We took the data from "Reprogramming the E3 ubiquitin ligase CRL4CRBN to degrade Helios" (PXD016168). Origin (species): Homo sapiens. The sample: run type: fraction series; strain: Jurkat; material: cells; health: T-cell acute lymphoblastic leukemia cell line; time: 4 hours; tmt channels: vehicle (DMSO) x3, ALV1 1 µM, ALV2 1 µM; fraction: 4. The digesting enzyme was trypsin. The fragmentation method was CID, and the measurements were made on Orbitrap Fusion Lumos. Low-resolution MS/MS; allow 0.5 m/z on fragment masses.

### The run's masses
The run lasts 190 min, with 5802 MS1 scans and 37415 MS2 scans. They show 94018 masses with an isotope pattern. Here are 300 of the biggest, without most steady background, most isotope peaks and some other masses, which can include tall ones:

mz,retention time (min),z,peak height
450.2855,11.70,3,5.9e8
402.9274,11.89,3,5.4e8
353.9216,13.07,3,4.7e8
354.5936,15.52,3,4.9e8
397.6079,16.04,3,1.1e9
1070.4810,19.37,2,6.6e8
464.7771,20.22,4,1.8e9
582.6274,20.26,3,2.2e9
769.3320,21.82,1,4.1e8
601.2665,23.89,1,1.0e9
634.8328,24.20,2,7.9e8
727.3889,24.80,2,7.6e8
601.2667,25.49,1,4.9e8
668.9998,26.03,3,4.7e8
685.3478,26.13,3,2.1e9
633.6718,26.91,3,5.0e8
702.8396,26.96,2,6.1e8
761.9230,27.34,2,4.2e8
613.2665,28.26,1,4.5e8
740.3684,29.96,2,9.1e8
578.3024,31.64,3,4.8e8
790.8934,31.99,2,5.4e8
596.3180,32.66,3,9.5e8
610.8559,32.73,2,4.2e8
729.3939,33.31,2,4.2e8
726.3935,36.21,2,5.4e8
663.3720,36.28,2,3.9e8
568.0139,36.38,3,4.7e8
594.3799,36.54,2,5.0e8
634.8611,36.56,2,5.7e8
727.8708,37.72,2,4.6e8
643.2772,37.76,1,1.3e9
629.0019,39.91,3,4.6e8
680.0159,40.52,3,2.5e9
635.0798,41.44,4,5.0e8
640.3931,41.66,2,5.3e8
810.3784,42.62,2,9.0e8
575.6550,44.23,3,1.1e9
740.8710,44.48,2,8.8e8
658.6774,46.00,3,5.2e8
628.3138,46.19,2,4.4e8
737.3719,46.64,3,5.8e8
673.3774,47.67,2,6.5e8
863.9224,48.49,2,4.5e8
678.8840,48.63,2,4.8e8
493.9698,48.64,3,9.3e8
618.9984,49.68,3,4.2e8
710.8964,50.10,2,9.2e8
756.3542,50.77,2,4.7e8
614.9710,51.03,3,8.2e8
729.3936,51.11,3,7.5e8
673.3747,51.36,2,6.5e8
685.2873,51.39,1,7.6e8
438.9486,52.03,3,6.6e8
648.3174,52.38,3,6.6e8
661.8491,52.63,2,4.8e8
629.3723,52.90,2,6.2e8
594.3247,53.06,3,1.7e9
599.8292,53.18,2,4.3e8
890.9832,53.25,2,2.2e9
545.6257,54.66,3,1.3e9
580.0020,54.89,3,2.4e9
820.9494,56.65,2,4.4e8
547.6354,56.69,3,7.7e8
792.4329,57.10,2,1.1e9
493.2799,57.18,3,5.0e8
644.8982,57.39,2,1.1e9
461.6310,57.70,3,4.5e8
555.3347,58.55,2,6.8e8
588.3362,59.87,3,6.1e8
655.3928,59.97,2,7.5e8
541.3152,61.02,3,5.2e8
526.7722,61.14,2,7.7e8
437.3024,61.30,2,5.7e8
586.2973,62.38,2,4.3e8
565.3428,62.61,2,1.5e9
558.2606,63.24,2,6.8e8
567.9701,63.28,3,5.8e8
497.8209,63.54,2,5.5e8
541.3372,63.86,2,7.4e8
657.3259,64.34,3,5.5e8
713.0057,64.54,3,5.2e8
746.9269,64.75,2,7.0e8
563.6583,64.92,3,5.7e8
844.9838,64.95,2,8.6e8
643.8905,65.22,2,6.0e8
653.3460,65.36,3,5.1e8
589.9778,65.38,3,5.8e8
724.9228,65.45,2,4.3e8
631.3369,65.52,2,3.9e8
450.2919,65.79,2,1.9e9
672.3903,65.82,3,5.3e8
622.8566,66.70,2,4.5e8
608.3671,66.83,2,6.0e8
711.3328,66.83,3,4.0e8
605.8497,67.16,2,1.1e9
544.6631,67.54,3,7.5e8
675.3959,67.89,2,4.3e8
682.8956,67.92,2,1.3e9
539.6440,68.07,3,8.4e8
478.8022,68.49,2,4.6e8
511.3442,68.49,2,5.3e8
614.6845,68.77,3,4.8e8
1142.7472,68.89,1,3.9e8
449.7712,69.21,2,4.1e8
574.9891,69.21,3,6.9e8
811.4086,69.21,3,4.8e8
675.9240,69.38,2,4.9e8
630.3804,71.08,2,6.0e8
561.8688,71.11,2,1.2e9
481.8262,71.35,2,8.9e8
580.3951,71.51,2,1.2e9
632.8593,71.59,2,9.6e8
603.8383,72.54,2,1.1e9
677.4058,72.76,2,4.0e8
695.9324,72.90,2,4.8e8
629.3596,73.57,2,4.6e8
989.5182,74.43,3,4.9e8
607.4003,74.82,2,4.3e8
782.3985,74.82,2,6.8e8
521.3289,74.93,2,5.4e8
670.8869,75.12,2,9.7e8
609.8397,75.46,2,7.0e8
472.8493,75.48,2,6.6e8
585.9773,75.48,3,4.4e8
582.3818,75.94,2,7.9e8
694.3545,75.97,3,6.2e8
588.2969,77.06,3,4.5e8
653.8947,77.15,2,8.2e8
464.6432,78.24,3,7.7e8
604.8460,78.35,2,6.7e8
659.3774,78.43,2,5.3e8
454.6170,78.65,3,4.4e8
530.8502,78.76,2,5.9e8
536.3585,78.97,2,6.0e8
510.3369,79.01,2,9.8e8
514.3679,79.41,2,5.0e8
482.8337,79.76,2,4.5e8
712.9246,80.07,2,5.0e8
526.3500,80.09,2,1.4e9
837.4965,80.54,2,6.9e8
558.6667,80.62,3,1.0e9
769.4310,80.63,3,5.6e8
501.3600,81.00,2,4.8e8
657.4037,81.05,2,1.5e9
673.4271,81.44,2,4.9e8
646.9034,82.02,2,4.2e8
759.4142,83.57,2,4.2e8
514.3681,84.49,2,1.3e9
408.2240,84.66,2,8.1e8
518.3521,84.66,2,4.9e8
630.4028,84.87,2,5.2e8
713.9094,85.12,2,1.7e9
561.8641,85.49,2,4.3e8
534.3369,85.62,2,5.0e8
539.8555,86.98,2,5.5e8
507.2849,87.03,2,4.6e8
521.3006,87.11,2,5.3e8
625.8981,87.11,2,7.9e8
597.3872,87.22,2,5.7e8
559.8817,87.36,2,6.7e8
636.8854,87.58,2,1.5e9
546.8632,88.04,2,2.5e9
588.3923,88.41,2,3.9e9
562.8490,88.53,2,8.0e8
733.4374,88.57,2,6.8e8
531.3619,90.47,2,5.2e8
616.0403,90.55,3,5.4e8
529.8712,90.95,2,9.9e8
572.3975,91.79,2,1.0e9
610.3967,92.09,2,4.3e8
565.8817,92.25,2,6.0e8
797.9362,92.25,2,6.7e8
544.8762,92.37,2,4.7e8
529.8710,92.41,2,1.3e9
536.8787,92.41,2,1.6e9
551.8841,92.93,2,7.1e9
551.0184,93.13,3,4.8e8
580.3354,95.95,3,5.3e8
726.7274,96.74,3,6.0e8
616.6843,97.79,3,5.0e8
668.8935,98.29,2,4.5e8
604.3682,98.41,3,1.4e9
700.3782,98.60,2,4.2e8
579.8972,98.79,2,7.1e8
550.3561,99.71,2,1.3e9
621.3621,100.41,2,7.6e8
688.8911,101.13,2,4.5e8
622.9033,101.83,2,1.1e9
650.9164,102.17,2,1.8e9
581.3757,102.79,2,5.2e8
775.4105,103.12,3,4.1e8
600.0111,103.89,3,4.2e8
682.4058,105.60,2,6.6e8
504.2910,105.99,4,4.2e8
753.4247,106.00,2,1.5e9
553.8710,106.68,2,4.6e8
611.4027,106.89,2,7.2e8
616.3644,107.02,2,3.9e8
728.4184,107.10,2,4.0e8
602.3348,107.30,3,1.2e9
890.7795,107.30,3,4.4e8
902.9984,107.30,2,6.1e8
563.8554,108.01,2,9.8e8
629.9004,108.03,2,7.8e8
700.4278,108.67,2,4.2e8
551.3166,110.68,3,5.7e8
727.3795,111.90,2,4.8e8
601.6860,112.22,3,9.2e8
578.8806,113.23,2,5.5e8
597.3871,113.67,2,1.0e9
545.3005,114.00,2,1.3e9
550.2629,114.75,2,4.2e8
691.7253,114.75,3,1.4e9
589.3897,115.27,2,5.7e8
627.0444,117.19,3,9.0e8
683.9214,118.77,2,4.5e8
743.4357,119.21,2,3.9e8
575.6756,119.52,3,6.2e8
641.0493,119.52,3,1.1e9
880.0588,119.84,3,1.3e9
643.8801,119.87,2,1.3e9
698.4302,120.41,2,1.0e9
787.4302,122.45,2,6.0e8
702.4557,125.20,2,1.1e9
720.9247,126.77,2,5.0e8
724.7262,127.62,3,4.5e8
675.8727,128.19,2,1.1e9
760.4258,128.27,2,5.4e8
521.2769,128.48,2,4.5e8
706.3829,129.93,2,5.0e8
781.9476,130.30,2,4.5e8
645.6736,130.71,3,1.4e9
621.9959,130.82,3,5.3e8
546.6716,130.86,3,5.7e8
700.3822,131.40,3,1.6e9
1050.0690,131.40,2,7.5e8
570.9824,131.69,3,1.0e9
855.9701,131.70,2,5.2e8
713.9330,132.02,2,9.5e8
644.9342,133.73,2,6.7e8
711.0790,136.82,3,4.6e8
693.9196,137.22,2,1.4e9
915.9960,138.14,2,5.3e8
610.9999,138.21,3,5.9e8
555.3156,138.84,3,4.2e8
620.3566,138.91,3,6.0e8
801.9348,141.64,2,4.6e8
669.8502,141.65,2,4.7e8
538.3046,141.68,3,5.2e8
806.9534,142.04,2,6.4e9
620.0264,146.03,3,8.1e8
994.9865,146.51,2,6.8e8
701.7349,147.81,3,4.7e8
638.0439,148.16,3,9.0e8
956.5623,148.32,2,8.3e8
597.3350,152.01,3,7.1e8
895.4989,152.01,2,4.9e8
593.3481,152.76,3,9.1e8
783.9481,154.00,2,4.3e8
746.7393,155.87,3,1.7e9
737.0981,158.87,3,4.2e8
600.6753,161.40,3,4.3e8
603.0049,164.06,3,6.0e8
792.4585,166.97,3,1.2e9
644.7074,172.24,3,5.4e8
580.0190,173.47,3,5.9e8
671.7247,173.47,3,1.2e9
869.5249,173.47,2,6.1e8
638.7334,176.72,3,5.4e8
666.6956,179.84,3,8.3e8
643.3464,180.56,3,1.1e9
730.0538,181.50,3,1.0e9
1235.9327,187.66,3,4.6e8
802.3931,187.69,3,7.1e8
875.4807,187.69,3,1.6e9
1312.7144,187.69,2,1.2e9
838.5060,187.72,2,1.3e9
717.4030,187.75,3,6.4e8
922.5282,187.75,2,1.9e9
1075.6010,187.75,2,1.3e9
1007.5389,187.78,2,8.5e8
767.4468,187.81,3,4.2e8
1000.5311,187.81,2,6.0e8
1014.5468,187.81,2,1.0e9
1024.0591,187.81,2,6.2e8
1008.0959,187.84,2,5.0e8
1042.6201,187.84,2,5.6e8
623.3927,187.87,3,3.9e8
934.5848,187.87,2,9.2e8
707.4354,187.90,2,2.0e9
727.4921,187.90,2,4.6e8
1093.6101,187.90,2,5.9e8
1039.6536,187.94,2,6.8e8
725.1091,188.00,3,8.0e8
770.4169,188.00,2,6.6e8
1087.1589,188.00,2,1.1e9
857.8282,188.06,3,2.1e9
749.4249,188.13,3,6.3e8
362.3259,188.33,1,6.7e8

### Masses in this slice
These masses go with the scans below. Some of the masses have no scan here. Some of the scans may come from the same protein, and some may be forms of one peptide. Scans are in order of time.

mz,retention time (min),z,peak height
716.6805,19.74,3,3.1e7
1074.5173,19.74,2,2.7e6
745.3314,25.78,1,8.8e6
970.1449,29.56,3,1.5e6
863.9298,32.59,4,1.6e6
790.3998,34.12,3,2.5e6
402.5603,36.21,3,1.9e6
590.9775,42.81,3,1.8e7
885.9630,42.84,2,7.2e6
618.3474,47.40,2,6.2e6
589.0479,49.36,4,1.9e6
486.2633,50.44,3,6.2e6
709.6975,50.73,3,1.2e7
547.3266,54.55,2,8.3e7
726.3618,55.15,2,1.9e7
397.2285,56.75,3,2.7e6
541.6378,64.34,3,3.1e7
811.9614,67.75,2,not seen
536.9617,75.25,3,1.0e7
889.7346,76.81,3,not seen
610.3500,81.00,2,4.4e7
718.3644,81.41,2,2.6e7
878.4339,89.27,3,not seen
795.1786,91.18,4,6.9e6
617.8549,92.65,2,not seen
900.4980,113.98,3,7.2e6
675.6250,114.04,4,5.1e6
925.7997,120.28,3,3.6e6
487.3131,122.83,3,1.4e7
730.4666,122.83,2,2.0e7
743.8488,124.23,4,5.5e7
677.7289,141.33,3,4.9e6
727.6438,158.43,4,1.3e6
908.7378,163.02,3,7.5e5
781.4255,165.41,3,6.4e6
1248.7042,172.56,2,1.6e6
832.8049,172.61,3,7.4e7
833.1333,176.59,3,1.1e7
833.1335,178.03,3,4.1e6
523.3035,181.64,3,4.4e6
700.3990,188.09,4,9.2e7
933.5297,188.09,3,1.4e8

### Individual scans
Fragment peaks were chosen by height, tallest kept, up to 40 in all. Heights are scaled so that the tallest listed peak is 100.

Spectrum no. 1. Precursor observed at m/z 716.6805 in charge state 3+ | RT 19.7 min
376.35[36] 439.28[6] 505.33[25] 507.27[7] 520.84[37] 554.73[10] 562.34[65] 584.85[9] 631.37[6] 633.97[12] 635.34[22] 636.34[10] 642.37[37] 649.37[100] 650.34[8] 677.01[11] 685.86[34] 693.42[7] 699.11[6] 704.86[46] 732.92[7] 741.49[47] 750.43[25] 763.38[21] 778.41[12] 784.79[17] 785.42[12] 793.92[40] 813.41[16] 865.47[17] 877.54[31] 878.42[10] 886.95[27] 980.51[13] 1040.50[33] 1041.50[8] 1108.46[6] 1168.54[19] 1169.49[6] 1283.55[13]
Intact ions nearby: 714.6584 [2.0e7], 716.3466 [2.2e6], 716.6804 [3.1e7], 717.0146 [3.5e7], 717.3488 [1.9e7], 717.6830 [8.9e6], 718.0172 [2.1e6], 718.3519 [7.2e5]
Candidate peptides:
  (tmt)-NYQQNYQN(deam)SESGEK(tmt) [0.98]
Peak identities: 376.35: y1 | 439.28: b5^2+ | 505.33: y2 | 507.27: b2 | 520.84: b6^2+ | 554.73: y8^2+ | 562.34: y3 | 584.85: b7^2+ | 631.37: y4-H2O | 635.34: b3 | 642.37: b8^2+ | 649.37: y4 | 650.34: y4 iso1 | 677.01: b9-H2O^2+ | 685.86: b9^2+ | 693.42: y10^2+ | 741.49: b10-H2O^2+ | 750.43: b10^2+ | 763.38: b4 | 778.41: y5 | 784.79: b11-H2O^2+ | 793.92: b11^2+ | 865.47: y6 | 877.54: b5 | 878.42: b5 iso1 | 886.95: b13^2+ | 980.51: y7 | 1040.50: b6 | 1041.50: b6 iso1 | 1108.46: y8 | 1168.54: b7 | 1169.49: b7 iso1 | 1283.55: b8

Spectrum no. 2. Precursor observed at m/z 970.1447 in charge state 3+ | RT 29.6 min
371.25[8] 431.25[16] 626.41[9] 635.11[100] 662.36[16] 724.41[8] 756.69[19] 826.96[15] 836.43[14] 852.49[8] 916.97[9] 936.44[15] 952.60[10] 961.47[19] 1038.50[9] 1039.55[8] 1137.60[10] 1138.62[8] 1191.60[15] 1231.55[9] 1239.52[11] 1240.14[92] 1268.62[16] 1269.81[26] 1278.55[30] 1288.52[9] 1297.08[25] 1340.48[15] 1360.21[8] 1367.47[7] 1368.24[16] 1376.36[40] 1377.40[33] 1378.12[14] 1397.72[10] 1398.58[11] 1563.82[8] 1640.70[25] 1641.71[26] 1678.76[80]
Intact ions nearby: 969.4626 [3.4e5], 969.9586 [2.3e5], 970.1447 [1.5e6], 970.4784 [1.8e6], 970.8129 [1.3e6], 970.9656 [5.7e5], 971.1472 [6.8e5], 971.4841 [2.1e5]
Candidate peptides:
  (tmt)-SNPPVQGEVMEGADNQGAGEQGRPVR [0.90]
Peak identities: 371.25: y3 | 431.25: b2 | 635.11: y12^2+ or b10^2+ | 724.41: b5 | 826.96: y24^3+ | 852.49: b6 | 936.44: y18^2+ | 961.47: b17-H2O^2+ | 1038.50: b8 | 1137.60: b9 | 1138.62: b9 iso1 | 1239.52: y24^2+ | 1268.62: y12 or b10 | 1269.81: b23^2+ | 1297.08: y25^2+ | 1367.47: b25^2+ | 1397.72: b11 | 1640.70: y16 or b14

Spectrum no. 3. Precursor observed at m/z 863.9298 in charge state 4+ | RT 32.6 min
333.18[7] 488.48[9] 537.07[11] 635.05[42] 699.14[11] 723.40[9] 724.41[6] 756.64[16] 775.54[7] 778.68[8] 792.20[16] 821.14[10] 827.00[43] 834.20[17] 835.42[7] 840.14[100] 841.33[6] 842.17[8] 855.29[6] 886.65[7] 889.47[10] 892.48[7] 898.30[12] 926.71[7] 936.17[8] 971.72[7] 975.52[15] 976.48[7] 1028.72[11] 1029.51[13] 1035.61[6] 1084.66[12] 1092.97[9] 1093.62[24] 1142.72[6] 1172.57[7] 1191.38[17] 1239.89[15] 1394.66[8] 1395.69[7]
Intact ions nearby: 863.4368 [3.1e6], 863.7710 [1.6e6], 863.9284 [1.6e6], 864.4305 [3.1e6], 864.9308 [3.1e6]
Compared with scan 2, the neutral mass is about 544.28 Da heavier. Shared peaks include scan 2's y18^2+, y24^2+ and y24^3+. Shifted by that mass: scan 2's b2 to 975.52 (b6 here).
Candidate peptides:
  (tmt)-RPQYSNPPVQGEVMEGADNQGAGEQGRPVR [0.90]
Peak identities: 488.48: b6^2+ | 537.07: b7^2+ | 635.05: b9^2+ or y12^2+ | 699.14: b10^2+ | 756.64: y15^2+ | 792.20: b12^2+ | 821.14: y16^2+ | 827.00: y24^3+ | 886.65: y17^2+ | 898.30: y8 | 936.17: y18^2+ | 971.72: b15^2+ | 975.52: b6 | 976.48: b6 iso1 | 1035.61: b17^2+ | 1092.97: y21^2+ or b18^2+ | 1142.72: y22^2+ | 1191.38: y23^2+ | 1239.89: y24^2+

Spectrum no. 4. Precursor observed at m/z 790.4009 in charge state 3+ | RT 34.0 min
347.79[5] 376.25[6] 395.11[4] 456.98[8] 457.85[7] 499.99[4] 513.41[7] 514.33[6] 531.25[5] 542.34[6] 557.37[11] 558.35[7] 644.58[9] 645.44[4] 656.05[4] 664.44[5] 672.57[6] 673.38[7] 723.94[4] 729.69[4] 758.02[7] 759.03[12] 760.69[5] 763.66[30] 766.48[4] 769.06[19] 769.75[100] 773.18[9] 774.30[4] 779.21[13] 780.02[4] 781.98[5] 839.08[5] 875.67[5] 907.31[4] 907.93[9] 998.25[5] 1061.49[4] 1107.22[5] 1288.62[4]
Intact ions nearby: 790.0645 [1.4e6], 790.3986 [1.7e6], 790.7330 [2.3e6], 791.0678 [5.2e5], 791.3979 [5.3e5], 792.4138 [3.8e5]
Candidate peptides:
  (tmt)-VLDHAM(ox)IGPEGTDNC(cam)HK(tmt) picked at isotope +1 [0.55]
  (tmt)-VLDHAM(ox)IGPEGTDN(deam)C(cam)HK(tmt) [0.25]
Peak identities under the best match: 347.79: b4^2+ | 376.25: y1 | 456.98: b6^2+ | 557.37: b3 | 672.57: y10^2+ | 673.38: y3

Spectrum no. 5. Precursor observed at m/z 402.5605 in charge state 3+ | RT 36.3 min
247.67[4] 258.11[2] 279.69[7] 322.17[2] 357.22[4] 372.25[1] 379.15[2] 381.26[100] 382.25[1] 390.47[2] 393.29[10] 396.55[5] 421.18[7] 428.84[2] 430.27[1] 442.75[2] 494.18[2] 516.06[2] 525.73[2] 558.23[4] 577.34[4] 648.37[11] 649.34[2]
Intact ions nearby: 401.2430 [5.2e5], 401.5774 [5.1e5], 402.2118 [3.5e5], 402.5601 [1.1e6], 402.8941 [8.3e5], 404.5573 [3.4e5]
Candidate peptides:
  (tmt)-LSFAHVM(ox)R [0.99]
Peak identities: 279.69: y4^2+ | 393.29: b5^2+ | 396.55: parent-H2O^3+ | 421.18: y3 | 430.27: b2 | 442.75: b6^2+ | 558.23: y4 | 577.34: b3 | 648.37: b4 | 649.34: b4 iso1

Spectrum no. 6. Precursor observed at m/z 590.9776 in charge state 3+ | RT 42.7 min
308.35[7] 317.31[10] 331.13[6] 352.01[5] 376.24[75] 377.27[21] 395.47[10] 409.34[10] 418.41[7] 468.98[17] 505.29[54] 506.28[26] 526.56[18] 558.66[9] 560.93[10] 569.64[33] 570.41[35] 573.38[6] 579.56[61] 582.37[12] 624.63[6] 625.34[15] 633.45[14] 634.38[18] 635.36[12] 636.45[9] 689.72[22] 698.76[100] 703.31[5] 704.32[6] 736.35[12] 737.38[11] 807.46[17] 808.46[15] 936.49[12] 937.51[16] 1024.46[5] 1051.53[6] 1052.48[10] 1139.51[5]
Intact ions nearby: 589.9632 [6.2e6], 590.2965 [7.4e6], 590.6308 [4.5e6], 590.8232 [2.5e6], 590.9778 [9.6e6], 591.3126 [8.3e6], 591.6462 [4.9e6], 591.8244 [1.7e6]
Candidate peptides:
  (tmt)-YEITAEDSQEK(tmt) [0.99]
Peak identities: 317.31: y3^2+ | 376.24: y1 | 377.27: y1 iso1 | 395.47: b5-H2O^2+ | 409.34: y5-H2O^2+ | 418.41: y5^2+ | 468.98: b6^2+ | 505.29: y2 | 526.56: b7^2+ | 560.93: b8-H2O^2+ | 569.64: b8^2+ | 625.34: y9^2+ | 633.45: y3 | 698.76: b10^2+ | 703.31: y4-NH3 | 736.35: b4 | 807.46: b5 | 936.49: b6 | 1051.53: b7

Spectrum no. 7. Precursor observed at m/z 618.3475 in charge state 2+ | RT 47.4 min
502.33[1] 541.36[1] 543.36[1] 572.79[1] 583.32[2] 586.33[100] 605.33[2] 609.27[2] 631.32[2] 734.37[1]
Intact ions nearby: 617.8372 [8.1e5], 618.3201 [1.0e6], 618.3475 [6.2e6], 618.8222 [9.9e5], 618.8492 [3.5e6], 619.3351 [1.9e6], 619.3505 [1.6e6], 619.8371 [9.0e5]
Candidate peptides:
  (tmt)-M(ox)EVELITR [0.90]
Peak identities: 631.32: y5

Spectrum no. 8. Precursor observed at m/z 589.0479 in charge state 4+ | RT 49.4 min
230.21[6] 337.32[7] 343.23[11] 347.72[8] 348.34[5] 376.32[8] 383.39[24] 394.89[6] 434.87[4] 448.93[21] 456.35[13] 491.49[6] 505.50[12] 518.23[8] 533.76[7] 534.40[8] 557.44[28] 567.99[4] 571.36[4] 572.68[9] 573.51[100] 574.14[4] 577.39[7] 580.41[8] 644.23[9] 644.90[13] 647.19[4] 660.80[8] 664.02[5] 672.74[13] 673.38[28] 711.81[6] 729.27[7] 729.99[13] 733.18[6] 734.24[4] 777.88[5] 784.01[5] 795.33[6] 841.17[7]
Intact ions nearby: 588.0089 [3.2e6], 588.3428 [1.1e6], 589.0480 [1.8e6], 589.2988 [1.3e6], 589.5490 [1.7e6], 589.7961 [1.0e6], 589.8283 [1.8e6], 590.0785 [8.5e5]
Candidate peptides:
  (tmt)-VLDHAMIGPEGTDN(deam)C(cam)HK(tmt) [0.95]
Peak identities: 337.32: y3^2+ | 347.72: b4^2+ | 376.32: y1 | 383.39: b5^2+ | 394.89: y4^2+ | 448.93: b6^2+ or y10^3+ | 505.50: b7^2+ | 533.76: b8^2+ | 557.44: b3 | 573.51: b9-H2O^2+ | 644.23: y9^2+ | 672.74: y10^2+ | 673.38: y3 | 841.17: b14^2+

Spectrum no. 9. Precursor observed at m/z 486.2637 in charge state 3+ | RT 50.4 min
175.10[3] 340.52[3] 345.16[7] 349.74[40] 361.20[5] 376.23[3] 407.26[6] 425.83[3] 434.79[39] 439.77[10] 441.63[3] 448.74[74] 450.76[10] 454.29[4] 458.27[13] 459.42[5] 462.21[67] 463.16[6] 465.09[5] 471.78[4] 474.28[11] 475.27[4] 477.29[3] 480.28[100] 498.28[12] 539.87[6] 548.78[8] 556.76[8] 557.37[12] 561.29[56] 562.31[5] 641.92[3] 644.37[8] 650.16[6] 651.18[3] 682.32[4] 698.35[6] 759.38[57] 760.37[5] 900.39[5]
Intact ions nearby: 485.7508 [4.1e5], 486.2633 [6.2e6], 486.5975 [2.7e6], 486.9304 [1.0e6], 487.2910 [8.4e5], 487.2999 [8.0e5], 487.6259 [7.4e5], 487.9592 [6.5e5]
Candidate peptides:
  (tmt)-DLVSDHVTWR [0.99]
Peak identities: 175.10: y1 | 345.16: b1 | 349.74: y5^2+ | 361.20: y2 | 407.26: y6^2+ | 439.77: b6-H2O^2+ | 448.74: b6^2+ | 450.76: y7^2+ | 458.27: b2 | 459.42: b2 iso1 | 462.21: y3 | 463.16: y3 iso1 | 480.28: parent-H2O^3+ | 498.28: b7^2+ | 539.87: b8-H2O^2+ | 548.78: b8^2+ | 556.76: y9^2+ | 557.37: b3 | 561.29: y4 | 562.31: y4 iso1 | 641.92: b9^2+ | 644.37: b4 | 698.35: y5 | 759.38: b5 | 760.37: b5 iso1 | 900.39: y7

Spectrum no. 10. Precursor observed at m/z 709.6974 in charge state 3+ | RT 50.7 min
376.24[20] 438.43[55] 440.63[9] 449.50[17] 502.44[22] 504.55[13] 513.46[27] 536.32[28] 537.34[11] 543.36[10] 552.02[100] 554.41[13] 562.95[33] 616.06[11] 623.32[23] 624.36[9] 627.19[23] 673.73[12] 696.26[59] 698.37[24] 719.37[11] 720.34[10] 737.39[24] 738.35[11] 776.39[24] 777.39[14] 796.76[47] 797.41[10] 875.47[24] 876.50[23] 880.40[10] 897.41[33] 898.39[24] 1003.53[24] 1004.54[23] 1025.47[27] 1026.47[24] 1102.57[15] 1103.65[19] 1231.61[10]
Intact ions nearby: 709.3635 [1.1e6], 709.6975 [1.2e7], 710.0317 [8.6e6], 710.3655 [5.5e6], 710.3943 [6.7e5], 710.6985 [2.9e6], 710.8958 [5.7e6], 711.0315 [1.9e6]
Candidate peptides:
  (tmt)-MVTSAGVQVQC(cam)NSC(cam)K(tmt) [0.99]
Peak identities: 376.24: y1 | 438.43: b7^2+ | 502.44: b8^2+ | 513.46: y6^2+ | 536.32: y2 | 537.34: y2 iso1 | 552.02: b9^2+ | 562.95: y7^2+ | 616.06: b10^2+ | 623.32: y3 | 624.36: y3 iso1 | 627.19: y8^2+ | 696.26: b11^2+ | 719.37: b5 | 737.39: y4 | 738.35: y4 iso1 | 776.39: b6 | 777.39: b6 iso1 | 796.76: b13^2+ | 875.47: b7 | 880.40: y5-NH3 | 897.41: y5 | 898.39: y5 iso1 | 1003.53: b8 | 1025.47: y6 | 1102.57: b9

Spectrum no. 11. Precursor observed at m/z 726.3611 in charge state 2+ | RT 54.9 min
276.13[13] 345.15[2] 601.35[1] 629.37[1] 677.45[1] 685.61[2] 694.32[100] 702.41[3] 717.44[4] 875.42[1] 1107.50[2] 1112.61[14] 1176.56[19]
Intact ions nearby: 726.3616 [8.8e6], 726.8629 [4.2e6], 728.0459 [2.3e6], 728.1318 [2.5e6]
Candidate peptides:
  (tmt)-DGNIM(ox)VWDTR [0.90]
Peak identities: 276.13: y2 | 345.15: b1 | 601.35: a4 | 629.37: b4 | 717.44: parent-H2O^2+ | 875.42: b6 | 1107.50: y9 | 1176.56: b8

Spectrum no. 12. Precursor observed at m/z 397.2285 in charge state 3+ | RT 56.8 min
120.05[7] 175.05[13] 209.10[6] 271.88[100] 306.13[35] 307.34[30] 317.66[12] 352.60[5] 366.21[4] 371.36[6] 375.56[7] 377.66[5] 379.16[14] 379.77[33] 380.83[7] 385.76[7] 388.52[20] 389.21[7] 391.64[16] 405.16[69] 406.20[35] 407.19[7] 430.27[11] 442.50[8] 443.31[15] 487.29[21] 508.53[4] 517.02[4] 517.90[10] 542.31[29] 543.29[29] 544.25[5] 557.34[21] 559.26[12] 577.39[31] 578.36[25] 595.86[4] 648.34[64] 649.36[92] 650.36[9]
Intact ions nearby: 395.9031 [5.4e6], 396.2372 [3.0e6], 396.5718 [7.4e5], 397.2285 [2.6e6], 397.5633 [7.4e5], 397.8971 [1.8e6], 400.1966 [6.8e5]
Compared with scan 5, the neutral mass is about 16.00 Da lighter. Recurring here: that scan's b2, b3 and b4. Shifted by that mass, divided by the ion's charge: scan 5's y3 to 405.16, y4 to 542.31, y4^2+ to 271.88.
Candidate peptides:
  (tmt)-LSFAHVMR [0.99]
Peak identities: 120.05: imm. F | 175.05: y1 | 271.88: y4^2+ | 306.13: y2 | 405.16: y3 | 430.27: b2 | 508.53: b7^2+ | 542.31: y4 | 559.26: b3-H2O | 577.39: b3 | 648.34: b4

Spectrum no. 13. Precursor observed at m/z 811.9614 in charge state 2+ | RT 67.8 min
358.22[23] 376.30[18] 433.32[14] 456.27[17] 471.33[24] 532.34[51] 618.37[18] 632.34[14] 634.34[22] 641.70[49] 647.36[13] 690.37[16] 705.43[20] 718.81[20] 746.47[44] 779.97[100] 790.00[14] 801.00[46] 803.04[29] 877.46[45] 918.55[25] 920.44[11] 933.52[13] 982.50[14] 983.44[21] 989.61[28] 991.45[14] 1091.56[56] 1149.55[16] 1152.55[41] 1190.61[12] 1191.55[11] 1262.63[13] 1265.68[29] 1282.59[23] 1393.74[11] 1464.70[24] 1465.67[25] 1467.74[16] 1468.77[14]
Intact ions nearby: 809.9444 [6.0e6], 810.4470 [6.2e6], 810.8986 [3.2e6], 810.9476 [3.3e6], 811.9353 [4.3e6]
Candidate peptides:
  (tmt)-QIYAGDVDVGK(tmt) [0.99]
Peak identities: 358.22: b1 | 376.30: y1 | 433.32: y2 | 471.33: b2 | 532.34: y3 | 634.34: b3 | 647.36: y4 | 705.43: b4 | 746.47: y5 | 803.04: parent-H2O^2+ | 877.46: b6 | 918.55: y7 | 989.61: y8 | 1091.56: b8 | 1152.55: y9 | 1190.61: b9 | 1191.55: b9 iso1 | 1265.68: y10

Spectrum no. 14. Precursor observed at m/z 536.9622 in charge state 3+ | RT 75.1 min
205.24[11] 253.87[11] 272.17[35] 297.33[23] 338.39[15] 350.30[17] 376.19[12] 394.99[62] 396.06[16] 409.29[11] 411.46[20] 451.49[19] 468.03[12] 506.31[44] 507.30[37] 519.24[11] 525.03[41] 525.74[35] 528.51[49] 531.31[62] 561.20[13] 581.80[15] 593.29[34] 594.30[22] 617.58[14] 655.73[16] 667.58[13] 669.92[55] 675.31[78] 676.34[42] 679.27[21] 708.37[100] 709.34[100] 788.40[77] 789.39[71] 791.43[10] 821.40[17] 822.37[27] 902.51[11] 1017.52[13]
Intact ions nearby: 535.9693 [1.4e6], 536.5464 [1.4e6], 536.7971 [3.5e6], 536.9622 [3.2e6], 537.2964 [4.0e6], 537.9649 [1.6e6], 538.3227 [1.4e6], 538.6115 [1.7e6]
Candidate peptides:
  (tmt)-PSFNLLDSPHPR [0.99]
Peak identities: 205.24: y3^2+ | 253.87: y4^2+ | 272.17: y2 | 297.33: y5^2+ | 338.39: b4^2+ | 350.30: y9^3+ | 409.29: y3 | 411.46: y7^2+ | 451.49: b6^2+ | 468.03: y8^2+ | 506.31: y4 | 525.03: y9^2+ | 531.31: parent-H2O^3+ | 561.20: b3 | 593.29: y5 | 675.31: b4 | 676.34: b4 iso1 | 708.37: y6 | 788.40: b5 | 821.40: y7

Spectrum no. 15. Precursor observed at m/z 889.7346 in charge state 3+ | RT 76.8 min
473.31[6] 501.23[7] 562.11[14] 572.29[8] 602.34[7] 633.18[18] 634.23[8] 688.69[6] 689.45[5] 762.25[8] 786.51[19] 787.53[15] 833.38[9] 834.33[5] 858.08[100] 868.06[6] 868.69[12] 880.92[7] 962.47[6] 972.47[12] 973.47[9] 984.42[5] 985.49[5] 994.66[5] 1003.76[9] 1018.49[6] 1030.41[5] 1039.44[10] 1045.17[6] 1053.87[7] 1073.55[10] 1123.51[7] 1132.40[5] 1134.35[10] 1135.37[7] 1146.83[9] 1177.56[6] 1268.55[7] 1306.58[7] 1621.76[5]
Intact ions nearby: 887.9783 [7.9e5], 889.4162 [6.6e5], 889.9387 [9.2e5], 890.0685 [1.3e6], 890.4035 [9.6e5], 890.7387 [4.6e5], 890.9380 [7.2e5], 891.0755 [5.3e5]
Candidate peptides: no reliable match

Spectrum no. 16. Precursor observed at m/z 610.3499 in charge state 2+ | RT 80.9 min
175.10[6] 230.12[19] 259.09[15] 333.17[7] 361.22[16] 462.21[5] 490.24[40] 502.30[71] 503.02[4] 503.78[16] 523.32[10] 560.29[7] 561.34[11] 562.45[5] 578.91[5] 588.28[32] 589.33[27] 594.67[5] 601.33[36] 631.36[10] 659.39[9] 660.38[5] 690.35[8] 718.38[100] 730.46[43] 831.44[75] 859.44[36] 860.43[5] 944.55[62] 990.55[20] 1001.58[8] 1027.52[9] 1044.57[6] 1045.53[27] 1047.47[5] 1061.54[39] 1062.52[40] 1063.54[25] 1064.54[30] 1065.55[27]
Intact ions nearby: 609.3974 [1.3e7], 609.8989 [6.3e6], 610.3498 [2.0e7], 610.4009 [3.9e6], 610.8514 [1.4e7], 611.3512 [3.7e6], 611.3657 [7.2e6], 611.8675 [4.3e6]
Candidate peptides:
  (tmt)-MEVELITR [0.99]
Peak identities: 175.10: y1 | 259.09: y2-NH3 | 333.17: a1 | 361.22: b1 | 462.21: a2 | 490.24: b2 | 502.30: y4 | 561.34: a3 | 589.33: b3 | 601.33: parent-H2O^2+ | 631.36: y5 | 690.35: a4 | 718.38: b4 | 730.46: y6 | 831.44: b5 | 859.44: y7 | 860.43: y7 iso1 | 944.55: b6 | 1027.52: b7-H2O | 1045.53: b7

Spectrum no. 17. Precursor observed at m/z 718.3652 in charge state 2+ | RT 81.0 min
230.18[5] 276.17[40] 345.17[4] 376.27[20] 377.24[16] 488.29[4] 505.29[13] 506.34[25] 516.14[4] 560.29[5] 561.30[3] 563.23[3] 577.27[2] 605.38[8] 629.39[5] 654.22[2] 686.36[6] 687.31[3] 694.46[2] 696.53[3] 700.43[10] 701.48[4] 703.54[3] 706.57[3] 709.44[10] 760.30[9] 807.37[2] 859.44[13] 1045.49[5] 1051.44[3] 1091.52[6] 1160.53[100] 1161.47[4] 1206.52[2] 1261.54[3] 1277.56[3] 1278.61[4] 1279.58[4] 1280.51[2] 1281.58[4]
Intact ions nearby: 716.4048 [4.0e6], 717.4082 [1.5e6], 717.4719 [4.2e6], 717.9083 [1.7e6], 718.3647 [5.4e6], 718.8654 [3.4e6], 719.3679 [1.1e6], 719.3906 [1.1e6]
Relative to scan 11, this peptide measures about 15.99 Da lighter. Recurring here: that scan's b1, b4 and y2. Moved by the same mass: scan 11's b6 to 859.44, b8 to 1160.53, y9 to 1091.52.
Candidate peptides:
  (tmt)-DGNIMVWDTR [0.99]
Peak identities: 276.17: y2 | 345.17: b1 | 488.29: a3 | 516.14: b3 | 560.29: y4-NH3 | 577.27: y4 | 629.39: b4 | 709.44: parent-H2O^2+ | 760.30: b5 | 807.37: y6 | 859.44: b6 | 1045.49: b7 | 1091.52: y9 | 1160.53: b8 | 1161.47: b8 iso1 | 1261.54: b9

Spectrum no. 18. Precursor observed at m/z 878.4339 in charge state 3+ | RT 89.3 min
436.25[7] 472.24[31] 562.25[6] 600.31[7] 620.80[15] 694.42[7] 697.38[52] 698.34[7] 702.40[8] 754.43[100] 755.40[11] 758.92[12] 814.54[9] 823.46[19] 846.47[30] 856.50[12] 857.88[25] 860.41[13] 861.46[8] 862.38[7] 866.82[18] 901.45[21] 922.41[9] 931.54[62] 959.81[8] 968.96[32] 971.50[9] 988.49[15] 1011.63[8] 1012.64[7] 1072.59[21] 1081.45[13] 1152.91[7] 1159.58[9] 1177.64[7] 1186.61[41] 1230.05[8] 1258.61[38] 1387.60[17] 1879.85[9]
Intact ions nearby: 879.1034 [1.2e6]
Candidate peptides:
  (tmt)-QLEANADTSVEEESFGPQPISR [0.99]
Peak identities: 472.24: y4 | 694.42: b11^2+ | 697.38: y6 | 698.34: y6 iso1 | 754.43: y7 | 755.40: y7 iso1 | 758.92: b12^2+ | 814.54: b13-H2O^2+ | 856.50: b6 | 857.88: b14-H2O^2+ | 866.82: b14^2+ | 901.45: y8 | 931.54: b15-H2O^2+ | 959.81: b16-H2O^2+ | 968.96: b16^2+ | 971.50: b7 | 988.49: y9 | 1072.59: b8 or b18-H2O^2+ | 1081.45: b18^2+ | 1159.58: b9 | 1177.64: b20-H2O^2+ | 1186.61: b20^2+ | 1230.05: b21^2+ | 1258.61: b10 | 1387.60: b11 | 1879.85: b15

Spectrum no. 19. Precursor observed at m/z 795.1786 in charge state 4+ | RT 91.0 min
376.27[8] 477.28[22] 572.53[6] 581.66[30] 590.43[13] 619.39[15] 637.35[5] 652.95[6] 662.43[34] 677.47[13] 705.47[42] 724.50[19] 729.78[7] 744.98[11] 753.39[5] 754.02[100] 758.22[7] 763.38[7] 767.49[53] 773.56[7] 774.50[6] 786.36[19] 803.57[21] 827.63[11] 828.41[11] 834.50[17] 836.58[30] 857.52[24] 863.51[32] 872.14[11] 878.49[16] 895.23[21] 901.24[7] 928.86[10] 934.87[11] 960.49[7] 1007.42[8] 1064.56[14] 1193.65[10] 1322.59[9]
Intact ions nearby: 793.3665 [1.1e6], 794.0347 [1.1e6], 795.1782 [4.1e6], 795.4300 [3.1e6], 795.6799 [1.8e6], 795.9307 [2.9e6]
Candidate peptides:
  (tmt)-K(tmt)VPSEASFSDVHLEEGESNSLTK(tmt) [0.99]
Peak identities: 376.27: y1 | 477.28: y2 | 581.66: b12^3+ | 590.43: y3 | 619.39: b13^3+ or y15-H2O^3+ | 677.47: y4 | 705.47: b15^3+ | 724.50: b16^3+ | 754.02: b10^2+ | 767.49: b17^3+ | 773.56: y5-H2O | 803.57: b11^2+ | 827.63: y13-H2O^2+ | 834.50: b19^3+ | 836.58: y13^2+ | 872.14: b12^2+ | 878.49: y6 | 901.24: b21^3+ | 934.87: b22^3+ | 1007.42: y7 | 1064.56: y8 | 1193.65: y9 | 1322.59: y10

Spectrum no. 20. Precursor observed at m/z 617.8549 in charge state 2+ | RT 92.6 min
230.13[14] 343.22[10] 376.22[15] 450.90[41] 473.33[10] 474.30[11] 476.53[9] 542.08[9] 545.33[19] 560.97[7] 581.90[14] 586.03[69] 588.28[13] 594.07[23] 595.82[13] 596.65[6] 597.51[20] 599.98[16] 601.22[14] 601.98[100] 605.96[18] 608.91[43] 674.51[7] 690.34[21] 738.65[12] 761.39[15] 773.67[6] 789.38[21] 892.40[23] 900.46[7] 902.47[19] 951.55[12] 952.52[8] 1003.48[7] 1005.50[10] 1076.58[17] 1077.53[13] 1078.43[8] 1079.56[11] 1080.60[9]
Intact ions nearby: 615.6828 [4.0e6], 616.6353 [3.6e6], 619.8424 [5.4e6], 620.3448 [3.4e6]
Candidate peptides:
  (tmt)-LMSEVLTGR [0.99]
Peak identities: 343.22: b1 | 474.30: b2 | 545.33: y5 | 608.91: parent-H2O^2+ | 674.51: y6 | 690.34: b4 | 761.39: y7 | 789.38: b5 | 892.40: y8 | 902.47: b6 | 1003.48: b7

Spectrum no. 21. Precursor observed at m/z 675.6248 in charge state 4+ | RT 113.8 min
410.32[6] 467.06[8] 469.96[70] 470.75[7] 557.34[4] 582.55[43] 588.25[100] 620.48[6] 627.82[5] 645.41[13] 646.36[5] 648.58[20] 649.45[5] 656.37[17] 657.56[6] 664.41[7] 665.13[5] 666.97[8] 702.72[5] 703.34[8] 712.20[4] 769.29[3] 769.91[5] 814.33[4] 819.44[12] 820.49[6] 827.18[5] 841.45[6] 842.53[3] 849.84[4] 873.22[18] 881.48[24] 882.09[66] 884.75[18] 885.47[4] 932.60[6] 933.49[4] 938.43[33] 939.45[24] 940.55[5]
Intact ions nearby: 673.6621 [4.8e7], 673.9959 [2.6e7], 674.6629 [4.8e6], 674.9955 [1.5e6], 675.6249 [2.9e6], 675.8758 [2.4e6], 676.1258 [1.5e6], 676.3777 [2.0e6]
Candidate peptides:
  (tmt)-EVVVYLDDNQK(tmt)PPVGEGLNR [0.99]
Peak identities: 469.96: y9^2+ | 557.34: b3 | 588.25: y5 | 645.41: y6 | 646.36: y6 iso1 | 648.58: y10^2+ | 656.37: b4 | 657.56: b4 iso1 | 703.34: b10^2+ or y11-H2O^2+ | 819.44: b5 | 820.49: b5 iso1 | 841.45: y8 | 842.53: y8 iso1 | 881.48: b11^2+ | 884.75: y14^2+ | 932.60: b6 | 933.49: b6 iso1 | 938.43: y9 | 939.45: y9 iso1

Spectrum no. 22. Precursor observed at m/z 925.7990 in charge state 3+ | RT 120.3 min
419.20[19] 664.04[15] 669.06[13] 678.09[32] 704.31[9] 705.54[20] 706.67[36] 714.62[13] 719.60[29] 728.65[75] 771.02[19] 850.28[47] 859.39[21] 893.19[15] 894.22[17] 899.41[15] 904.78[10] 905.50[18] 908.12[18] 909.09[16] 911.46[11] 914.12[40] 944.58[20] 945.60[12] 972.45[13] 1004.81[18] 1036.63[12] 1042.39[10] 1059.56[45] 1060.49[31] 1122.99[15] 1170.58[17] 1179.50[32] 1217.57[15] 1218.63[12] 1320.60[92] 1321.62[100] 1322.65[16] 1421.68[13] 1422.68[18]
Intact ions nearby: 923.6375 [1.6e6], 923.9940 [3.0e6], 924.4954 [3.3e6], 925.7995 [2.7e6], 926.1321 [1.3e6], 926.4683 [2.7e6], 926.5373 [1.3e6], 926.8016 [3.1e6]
Candidate peptides:
  (tmt)-ESIGSLQN(deam)GTHTPSTAMETAIPFR [0.80]
Peak identities: 419.20: y3 | 678.09: b11^2+ | 704.31: y6 | 728.65: b12^2+ | 771.02: y14-H2O^2+ | 859.39: y16^2+ | 944.58: b7 | 945.60: b7 iso1 | 972.45: b17^2+ | 1036.63: b18^2+ | 1042.39: b8-NH3 | 1059.56: b8 | 1060.49: b8 iso1 | 1122.99: b20^2+ | 1179.50: b21^2+ | 1217.57: b10 | 1218.63: b10 iso1 | 1320.60: y12 | 1421.68: y13

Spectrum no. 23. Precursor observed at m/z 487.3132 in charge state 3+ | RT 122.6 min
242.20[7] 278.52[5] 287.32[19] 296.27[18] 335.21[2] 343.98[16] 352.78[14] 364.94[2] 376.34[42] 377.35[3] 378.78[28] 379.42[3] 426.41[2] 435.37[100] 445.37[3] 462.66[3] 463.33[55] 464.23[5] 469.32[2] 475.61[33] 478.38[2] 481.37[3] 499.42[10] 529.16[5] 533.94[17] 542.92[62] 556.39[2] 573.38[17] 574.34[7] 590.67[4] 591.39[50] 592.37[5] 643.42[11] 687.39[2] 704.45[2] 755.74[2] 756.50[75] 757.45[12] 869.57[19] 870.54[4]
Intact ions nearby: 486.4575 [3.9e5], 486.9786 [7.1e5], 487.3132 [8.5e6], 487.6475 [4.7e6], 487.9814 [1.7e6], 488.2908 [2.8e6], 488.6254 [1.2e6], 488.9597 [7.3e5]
Candidate peptides:
  (tmt)-SLVGGLLQSK(tmt) [0.99]
Peak identities: 296.27: y3^2+ | 352.78: y4^2+ | 376.34: y1 | 377.35: y1 iso1 | 378.78: b6^2+ | 435.37: b7^2+ | 445.37: y2-H2O | 463.33: y2 | 464.23: y2 iso1 | 481.37: parent-H2O^3+ | 499.42: b8^2+ | 533.94: b9-H2O^2+ | 542.92: b9^2+ | 573.38: y3-H2O | 591.39: y3 | 592.37: y3 iso1 | 643.42: b5 | 704.45: y4 | 756.50: b6 | 757.45: b6 iso1 | 869.57: b7 | 870.54: b7 iso1

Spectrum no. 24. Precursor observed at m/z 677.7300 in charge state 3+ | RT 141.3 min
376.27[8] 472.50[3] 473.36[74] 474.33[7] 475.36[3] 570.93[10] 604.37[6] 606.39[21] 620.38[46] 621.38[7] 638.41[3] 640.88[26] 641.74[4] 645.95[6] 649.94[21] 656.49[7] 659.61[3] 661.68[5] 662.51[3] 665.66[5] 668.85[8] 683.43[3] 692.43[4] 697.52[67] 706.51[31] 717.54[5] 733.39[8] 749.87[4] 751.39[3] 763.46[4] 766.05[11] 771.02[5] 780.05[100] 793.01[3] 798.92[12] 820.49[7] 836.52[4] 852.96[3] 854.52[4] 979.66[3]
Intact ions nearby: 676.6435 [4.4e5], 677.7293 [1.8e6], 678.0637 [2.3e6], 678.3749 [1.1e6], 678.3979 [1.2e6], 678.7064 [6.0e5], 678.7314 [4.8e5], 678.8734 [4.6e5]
Candidate peptides:
  (tmt)-IHLAVTEM(ox)ASLFPK(tmt) [0.99]
Peak identities: 376.27: y1 | 473.36: y2 | 474.33: y2 iso1 | 570.93: b8^2+ | 606.39: b9^2+ | 620.38: y3 | 621.38: y3 iso1 | 640.88: b10-H2O^2+ | 649.94: b10^2+ | 697.52: b11-H2O^2+ | 706.51: b11^2+ | 733.39: y4 | 763.46: b5 | 780.05: b12^2+ | 820.49: y5

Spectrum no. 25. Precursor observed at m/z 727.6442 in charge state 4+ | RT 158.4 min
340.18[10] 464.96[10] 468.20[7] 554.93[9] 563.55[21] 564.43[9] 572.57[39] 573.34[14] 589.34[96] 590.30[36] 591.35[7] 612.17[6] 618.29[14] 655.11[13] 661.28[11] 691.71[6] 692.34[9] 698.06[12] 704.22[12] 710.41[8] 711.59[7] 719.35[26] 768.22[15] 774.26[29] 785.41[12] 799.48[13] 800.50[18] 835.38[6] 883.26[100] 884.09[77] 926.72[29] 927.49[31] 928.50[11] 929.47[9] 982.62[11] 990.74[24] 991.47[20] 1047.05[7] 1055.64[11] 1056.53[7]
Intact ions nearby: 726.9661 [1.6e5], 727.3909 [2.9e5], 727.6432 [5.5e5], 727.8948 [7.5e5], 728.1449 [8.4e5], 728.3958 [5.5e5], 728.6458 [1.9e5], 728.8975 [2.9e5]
Candidate peptides:
  (tmt)-FLVPLEQSPVLEQSTLQHNNQTR [0.60]
Peak identities: 464.96: b6^2+ | 572.57: b8^2+ | 589.34: b3 | 590.30: b3 iso1 | 618.29: y16^3+ | 719.35: y12-H2O^2+ | 799.48: b5 | 883.26: y15^2+ | 926.72: y16^2+ | 990.74: y17^2+

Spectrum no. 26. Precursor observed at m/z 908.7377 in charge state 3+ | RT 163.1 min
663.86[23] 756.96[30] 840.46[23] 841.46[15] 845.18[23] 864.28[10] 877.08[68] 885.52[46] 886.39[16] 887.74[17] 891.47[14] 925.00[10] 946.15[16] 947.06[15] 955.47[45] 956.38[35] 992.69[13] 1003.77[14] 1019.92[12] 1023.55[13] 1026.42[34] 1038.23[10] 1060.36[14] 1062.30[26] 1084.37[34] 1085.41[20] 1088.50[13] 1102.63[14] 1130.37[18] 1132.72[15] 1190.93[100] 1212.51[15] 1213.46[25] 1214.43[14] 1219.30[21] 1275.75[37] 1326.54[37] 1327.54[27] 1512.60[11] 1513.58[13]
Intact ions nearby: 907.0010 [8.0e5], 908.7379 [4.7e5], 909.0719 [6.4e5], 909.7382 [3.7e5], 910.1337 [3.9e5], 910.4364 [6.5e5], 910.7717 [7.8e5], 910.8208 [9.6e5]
Candidate peptides:
  (tmt)-C(cam)YTDADEELWQEDPYEYIR [0.90]
Peak identities: 663.86: b9^2+ | 840.46: y6 or b5 | 885.52: y13^2+ or b12^2+ | 955.47: y7 | 1084.37: y8 or b7 | 1212.51: y9 | 1213.46: b8 | 1214.43: b8 iso1 | 1219.30: b17^2+ | 1275.75: b18^2+ | 1326.54: b9 | 1327.54: b9 iso1 | 1512.60: b10

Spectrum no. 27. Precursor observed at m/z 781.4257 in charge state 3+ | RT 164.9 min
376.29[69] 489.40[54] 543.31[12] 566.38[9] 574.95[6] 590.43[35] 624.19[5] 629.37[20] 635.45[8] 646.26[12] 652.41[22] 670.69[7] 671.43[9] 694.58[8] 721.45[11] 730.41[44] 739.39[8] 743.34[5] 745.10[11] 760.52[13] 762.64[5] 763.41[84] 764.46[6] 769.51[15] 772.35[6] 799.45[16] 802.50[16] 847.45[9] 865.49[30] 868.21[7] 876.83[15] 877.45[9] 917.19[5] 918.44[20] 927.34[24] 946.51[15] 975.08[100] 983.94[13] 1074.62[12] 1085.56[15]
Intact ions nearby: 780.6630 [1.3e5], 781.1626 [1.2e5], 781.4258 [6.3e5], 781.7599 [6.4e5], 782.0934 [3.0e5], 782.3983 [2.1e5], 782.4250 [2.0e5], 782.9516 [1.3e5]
Candidate peptides:
  (tmt)-SLIQGAFQGC(cam)SVSGMTLK(tmt) [0.99]
Peak identities: 376.29: y1 | 489.40: y2 | 543.31: b3 | 566.38: b9^2+ | 590.43: y3 | 646.26: b10^2+ | 671.43: b4 | 721.45: y4 | 730.41: b12-H2O^2+ | 739.39: b12^2+ | 760.52: y5-H2O | 763.41: y12-H2O^2+ | 772.35: y12^2+ | 799.45: b6 | 802.50: b14-H2O^2+ | 847.45: y6-H2O | 865.49: y6 | 876.83: b15^2+ | 918.44: b16-H2O^2+ | 927.34: b16^2+ | 946.51: b7 | 975.08: b17-H2O^2+ | 983.94: b17^2+ | 1074.62: b8

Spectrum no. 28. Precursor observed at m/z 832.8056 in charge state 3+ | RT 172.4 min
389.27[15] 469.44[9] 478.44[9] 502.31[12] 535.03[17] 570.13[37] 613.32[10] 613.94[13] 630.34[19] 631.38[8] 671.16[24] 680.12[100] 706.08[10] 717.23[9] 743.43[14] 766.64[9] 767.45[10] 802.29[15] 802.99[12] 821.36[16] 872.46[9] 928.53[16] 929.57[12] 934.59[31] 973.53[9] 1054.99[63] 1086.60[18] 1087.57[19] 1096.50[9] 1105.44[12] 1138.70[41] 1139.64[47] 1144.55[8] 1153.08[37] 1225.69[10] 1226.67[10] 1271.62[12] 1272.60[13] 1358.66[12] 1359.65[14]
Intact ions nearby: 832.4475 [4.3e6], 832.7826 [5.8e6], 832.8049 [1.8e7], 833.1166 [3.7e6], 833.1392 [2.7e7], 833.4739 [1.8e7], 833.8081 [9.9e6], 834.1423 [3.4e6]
Candidate peptides:
  (tmt)-QLENGTTLGQSPLGQIQLTIR [0.99]
Peak identities: 389.27: y3 | 502.31: y4 | 570.13: y10^2+ | 613.32: y11^2+ or y5-NH3 | 630.34: y5 | 631.38: y5 iso1 | 680.12: b11^2+ | 706.08: y13^2+ | 743.43: y6 | 872.46: b6 | 928.53: y8 | 973.53: b7 | 1054.99: b18^2+ | 1086.60: b8 | 1105.44: b19^2+ | 1138.70: y10 | 1153.08: b20-H2O^2+ | 1225.69: y11 | 1271.62: b10 | 1358.66: b11

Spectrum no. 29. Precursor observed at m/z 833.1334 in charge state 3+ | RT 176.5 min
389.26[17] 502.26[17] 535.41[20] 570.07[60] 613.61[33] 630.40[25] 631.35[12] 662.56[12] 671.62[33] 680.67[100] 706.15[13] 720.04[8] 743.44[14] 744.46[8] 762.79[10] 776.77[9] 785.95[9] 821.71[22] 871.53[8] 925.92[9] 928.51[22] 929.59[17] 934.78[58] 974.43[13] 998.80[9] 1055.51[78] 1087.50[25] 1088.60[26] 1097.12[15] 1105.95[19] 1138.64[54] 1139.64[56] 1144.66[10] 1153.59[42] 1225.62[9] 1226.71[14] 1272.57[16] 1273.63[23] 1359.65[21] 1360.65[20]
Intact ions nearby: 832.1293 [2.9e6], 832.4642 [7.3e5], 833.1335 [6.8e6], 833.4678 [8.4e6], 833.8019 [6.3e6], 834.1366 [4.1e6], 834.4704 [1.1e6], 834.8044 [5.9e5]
Relative to scan 28, this peptide measures about 0.98 Da heavier. Recurring here: scan 28's y4, y5, y6, y8, y10, y10^2+, y11 and y13^2+.
Candidate peptides:
  (tmt)-QLEN(deam)GTTLGQSPLGQIQLTIR [0.55]
  (tmt)-Q(deam)LENGTTLGQSPLGQIQLTIR [0.35]
Peak identities under the best match: 389.26: y3 | 502.26: y4 | 570.07: y10^2+ | 613.61: y11^2+ | 630.40: y5 | 631.35: y5 iso1 | 671.62: b11-H2O^2+ | 680.67: b11^2+ | 706.15: y13^2+ | 720.04: b12-H2O^2+ | 743.44: y6 | 744.46: y6 iso1 | 762.79: y14^2+ | 871.53: y7 | 928.51: y8 | 929.59: y8 iso1 | 934.78: b16^2+ | 974.43: b7 | 998.80: b17^2+ | 1055.51: b18^2+ | 1087.50: b8 | 1105.95: b19^2+ | 1138.64: y10 | 1144.66: b9 | 1225.62: y11 | 1272.57: b10 | 1359.65: b11 | 1360.65: b11 iso1

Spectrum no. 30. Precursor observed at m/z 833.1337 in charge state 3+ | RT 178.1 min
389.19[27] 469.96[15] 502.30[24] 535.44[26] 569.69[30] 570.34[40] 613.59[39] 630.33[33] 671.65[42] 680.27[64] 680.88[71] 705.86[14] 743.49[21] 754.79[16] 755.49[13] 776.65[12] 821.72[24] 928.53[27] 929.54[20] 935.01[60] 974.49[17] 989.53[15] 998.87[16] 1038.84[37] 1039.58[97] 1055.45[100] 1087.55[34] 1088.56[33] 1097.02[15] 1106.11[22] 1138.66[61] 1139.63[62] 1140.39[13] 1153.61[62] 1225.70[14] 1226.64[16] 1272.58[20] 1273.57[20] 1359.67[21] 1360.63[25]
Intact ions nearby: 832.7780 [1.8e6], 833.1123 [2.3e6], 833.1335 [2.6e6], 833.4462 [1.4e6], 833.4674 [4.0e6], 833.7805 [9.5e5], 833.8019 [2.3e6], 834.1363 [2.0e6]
Relative to scan 28, this peptide measures about 0.98 Da heavier. The peaks in common include that scan's y4, y5, y6, y8, y10, y10^2+, y11 and y13^2+.
Candidate peptides:
  (tmt)-QLEN(deam)GTTLGQSPLGQIQLTIR [0.75]
  (tmt)-Q(deam)LENGTTLGQSPLGQIQLTIR [0.15]
Peak identities under the best match: 389.19: y3 | 502.30: y4 | 570.34: y10^2+ | 613.59: y11^2+ | 630.33: y5 | 680.27: b11^2+ | 705.86: y13^2+ | 743.49: y6 | 776.65: b13-H2O^2+ | 928.53: y8 | 929.54: y8 iso1 | 974.49: b7 | 989.53: b17-H2O^2+ | 998.87: b17^2+ | 1055.45: b18^2+ | 1087.55: b8 | 1097.02: b19-H2O^2+ or b19-NH3^2+ | 1138.66: y10 | 1225.70: y11 | 1272.58: b10 | 1273.57: b10 iso1 | 1359.67: b11

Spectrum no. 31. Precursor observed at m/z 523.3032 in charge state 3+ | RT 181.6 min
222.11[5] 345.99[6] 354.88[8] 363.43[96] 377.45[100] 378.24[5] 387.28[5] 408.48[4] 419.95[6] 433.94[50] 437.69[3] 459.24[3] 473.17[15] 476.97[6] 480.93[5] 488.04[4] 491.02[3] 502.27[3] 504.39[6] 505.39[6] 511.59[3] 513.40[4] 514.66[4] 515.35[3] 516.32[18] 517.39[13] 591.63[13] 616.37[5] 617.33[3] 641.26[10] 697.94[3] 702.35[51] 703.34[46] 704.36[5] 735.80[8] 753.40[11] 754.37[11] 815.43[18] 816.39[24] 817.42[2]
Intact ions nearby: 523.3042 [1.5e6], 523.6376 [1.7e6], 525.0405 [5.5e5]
Candidate peptides:
  (tmt)-LSWHLWEVLR [0.99]
Peak identities: 377.45: b4^2+ | 387.28: y3 | 433.94: b5^2+ | 476.97: y7^2+ | 516.32: y4 | 591.63: b7^2+ | 616.37: b3 | 641.26: b8^2+ | 702.35: y5 | 753.40: b4 | 815.43: y6

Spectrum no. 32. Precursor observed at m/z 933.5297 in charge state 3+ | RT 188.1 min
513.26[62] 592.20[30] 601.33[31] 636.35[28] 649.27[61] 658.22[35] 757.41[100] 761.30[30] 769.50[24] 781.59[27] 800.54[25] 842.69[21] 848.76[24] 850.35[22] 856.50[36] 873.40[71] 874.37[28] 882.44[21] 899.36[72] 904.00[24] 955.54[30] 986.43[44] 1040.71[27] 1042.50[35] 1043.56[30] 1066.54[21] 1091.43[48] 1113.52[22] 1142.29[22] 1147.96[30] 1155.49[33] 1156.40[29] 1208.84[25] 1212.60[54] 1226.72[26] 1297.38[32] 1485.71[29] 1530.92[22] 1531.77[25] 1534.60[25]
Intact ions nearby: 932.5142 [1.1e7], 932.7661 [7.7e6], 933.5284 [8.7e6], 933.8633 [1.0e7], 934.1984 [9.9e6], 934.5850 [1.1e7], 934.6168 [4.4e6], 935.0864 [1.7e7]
Candidate peptides:
  (tmt)-AVTAMGILNTIDTLLSVVEDHK(tmt) [0.99]
Peak identities: 513.26: y2 | 658.22: b11^2+ | 757.41: y4 | 800.54: y20^3+ | 850.35: y13^2+ | 856.50: y5 | 873.40: b7 | 874.37: b7 iso1 | 955.54: y6 | 986.43: b8 | 1042.50: y7 | 1155.49: y8 | 1156.40: y8 iso1 | 1212.60: b21^2+ | 1530.92: b13 | 1531.77: b13 iso1

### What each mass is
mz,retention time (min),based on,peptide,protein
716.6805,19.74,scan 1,(tmt)-NYQQNYQN(deam)SESGEK(tmt),YBX1
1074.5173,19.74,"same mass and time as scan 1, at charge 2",(tmt)-NYQQNYQN(deam)SESGEK(tmt),YBX1
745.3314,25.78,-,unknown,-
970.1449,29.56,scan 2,(tmt)-SNPPVQGEVMEGADNQGAGEQGRPVR,YBX1
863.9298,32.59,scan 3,(tmt)-RPQYSNPPVQGEVMEGADNQGAGEQGRPVR,YBX1
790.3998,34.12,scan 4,(tmt)-VLDHAM(ox)IGPEGTDNC(cam)HK(tmt) picked at isotope +1 (uncertain),"CTNNBL1, if the peptide is right"
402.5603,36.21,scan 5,(tmt)-LSFAHVM(ox)R,ZMYM4
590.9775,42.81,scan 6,(tmt)-YEITAEDSQEK(tmt),PHAX
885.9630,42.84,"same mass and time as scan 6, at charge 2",(tmt)-YEITAEDSQEK(tmt),PHAX
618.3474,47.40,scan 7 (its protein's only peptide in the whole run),(tmt)-M(ox)EVELITR,NELFB (rests on one peptide)
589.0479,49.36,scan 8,(tmt)-VLDHAMIGPEGTDN(deam)C(cam)HK(tmt),CTNNBL1
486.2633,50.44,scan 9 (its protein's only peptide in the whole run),(tmt)-DLVSDHVTWR,FBXW9 (rests on one peptide)
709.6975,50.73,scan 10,(tmt)-MVTSAGVQVQC(cam)NSC(cam)K(tmt),ZMYM4
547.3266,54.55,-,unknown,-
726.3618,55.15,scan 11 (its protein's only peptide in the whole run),(tmt)-DGNIM(ox)VWDTR,DTL (rests on one peptide)
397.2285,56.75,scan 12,(tmt)-LSFAHVMR,ZMYM4
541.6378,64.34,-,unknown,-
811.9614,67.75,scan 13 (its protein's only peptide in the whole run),(tmt)-QIYAGDVDVGK(tmt),CDADC1 (rests on one peptide)
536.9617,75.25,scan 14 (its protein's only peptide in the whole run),(tmt)-PSFNLLDSPHPR,PHKA1 (rests on one peptide)
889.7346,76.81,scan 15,unknown,-
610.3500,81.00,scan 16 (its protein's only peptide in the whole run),(tmt)-MEVELITR,NELFB (rests on one peptide)
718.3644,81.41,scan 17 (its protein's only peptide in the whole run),(tmt)-DGNIMVWDTR,DTL (rests on one peptide)
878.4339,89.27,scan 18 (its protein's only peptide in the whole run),(tmt)-QLEANADTSVEEESFGPQPISR,RAD51 (rests on one peptide)
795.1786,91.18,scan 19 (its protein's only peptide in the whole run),(tmt)-K(tmt)VPSEASFSDVHLEEGESNSLTK(tmt),COG3 (rests on one peptide)
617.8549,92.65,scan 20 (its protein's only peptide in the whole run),(tmt)-LMSEVLTGR,TCHP (rests on one peptide)
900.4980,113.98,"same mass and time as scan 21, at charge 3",(tmt)-EVVVYLDDNQK(tmt)PPVGEGLNR,NUP98
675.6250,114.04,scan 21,(tmt)-EVVVYLDDNQK(tmt)PPVGEGLNR,NUP98
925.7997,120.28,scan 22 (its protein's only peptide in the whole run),(tmt)-ESIGSLQN(deam)GTHTPSTAMETAIPFR (uncertain),"MTPAP, if the peptide is right (rests on one peptide)"
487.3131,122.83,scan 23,(tmt)-SLVGGLLQSK(tmt),NUP98
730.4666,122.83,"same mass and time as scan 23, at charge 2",(tmt)-SLVGGLLQSK(tmt),NUP98
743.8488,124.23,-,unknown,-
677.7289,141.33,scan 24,(tmt)-IHLAVTEM(ox)ASLFPK(tmt),GIT1
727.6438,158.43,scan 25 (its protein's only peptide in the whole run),(tmt)-FLVPLEQSPVLEQSTLQHNNQTR (uncertain),"APEX2, if the peptide is right (rests on one peptide)"
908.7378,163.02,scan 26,(tmt)-C(cam)YTDADEELWQEDPYEYIR,IPO7
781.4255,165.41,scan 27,(tmt)-SLIQGAFQGC(cam)SVSGMTLK(tmt),ZMYM4
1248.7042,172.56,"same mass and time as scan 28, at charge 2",(tmt)-QLENGTTLGQSPLGQIQLTIR,ESYT2
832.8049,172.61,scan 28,(tmt)-QLENGTTLGQSPLGQIQLTIR,ESYT2
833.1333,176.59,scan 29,(tmt)-QLEN(deam)GTTLGQSPLGQIQLTIR (site uncertain),ESYT2
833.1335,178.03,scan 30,(tmt)-QLEN(deam)GTTLGQSPLGQIQLTIR (site uncertain),ESYT2
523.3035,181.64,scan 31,(tmt)-LSWHLWEVLR,NUP98
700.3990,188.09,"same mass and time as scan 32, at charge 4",(tmt)-AVTAMGILNTIDTLLSVVEDHK(tmt),IPO7
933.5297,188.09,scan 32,(tmt)-AVTAMGILNTIDTLLSVVEDHK(tmt),IPO7

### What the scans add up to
- Scans 1, 2 and 3: 3 peptides of Y-box-binding protein 1 (YBX1, P67809). These scans cover residues 157-170 and 205-234 of its 324 residues.
- Scans 5, 10, 12 and 27: 3 peptides of Zinc finger MYM-type protein 4 (ZMYM4, Q5VZL5). These scans cover residues 569-583, 1189-1206 and 1402-1409 of its 1548 residues.
- Scans 21, 23 and 31: 3 peptides of Nuclear pore complex protein Nup98-Nup96 (NUP98, P52948). These scans cover residues 798-817, 1043-1052 and 1524-1533 of its 1817 residues.
- Scans 26 and 32: 2 peptides of Importin-7 (IPO7, O95373). These scans cover residues 359-377 and 605-626 of its 1038 residues.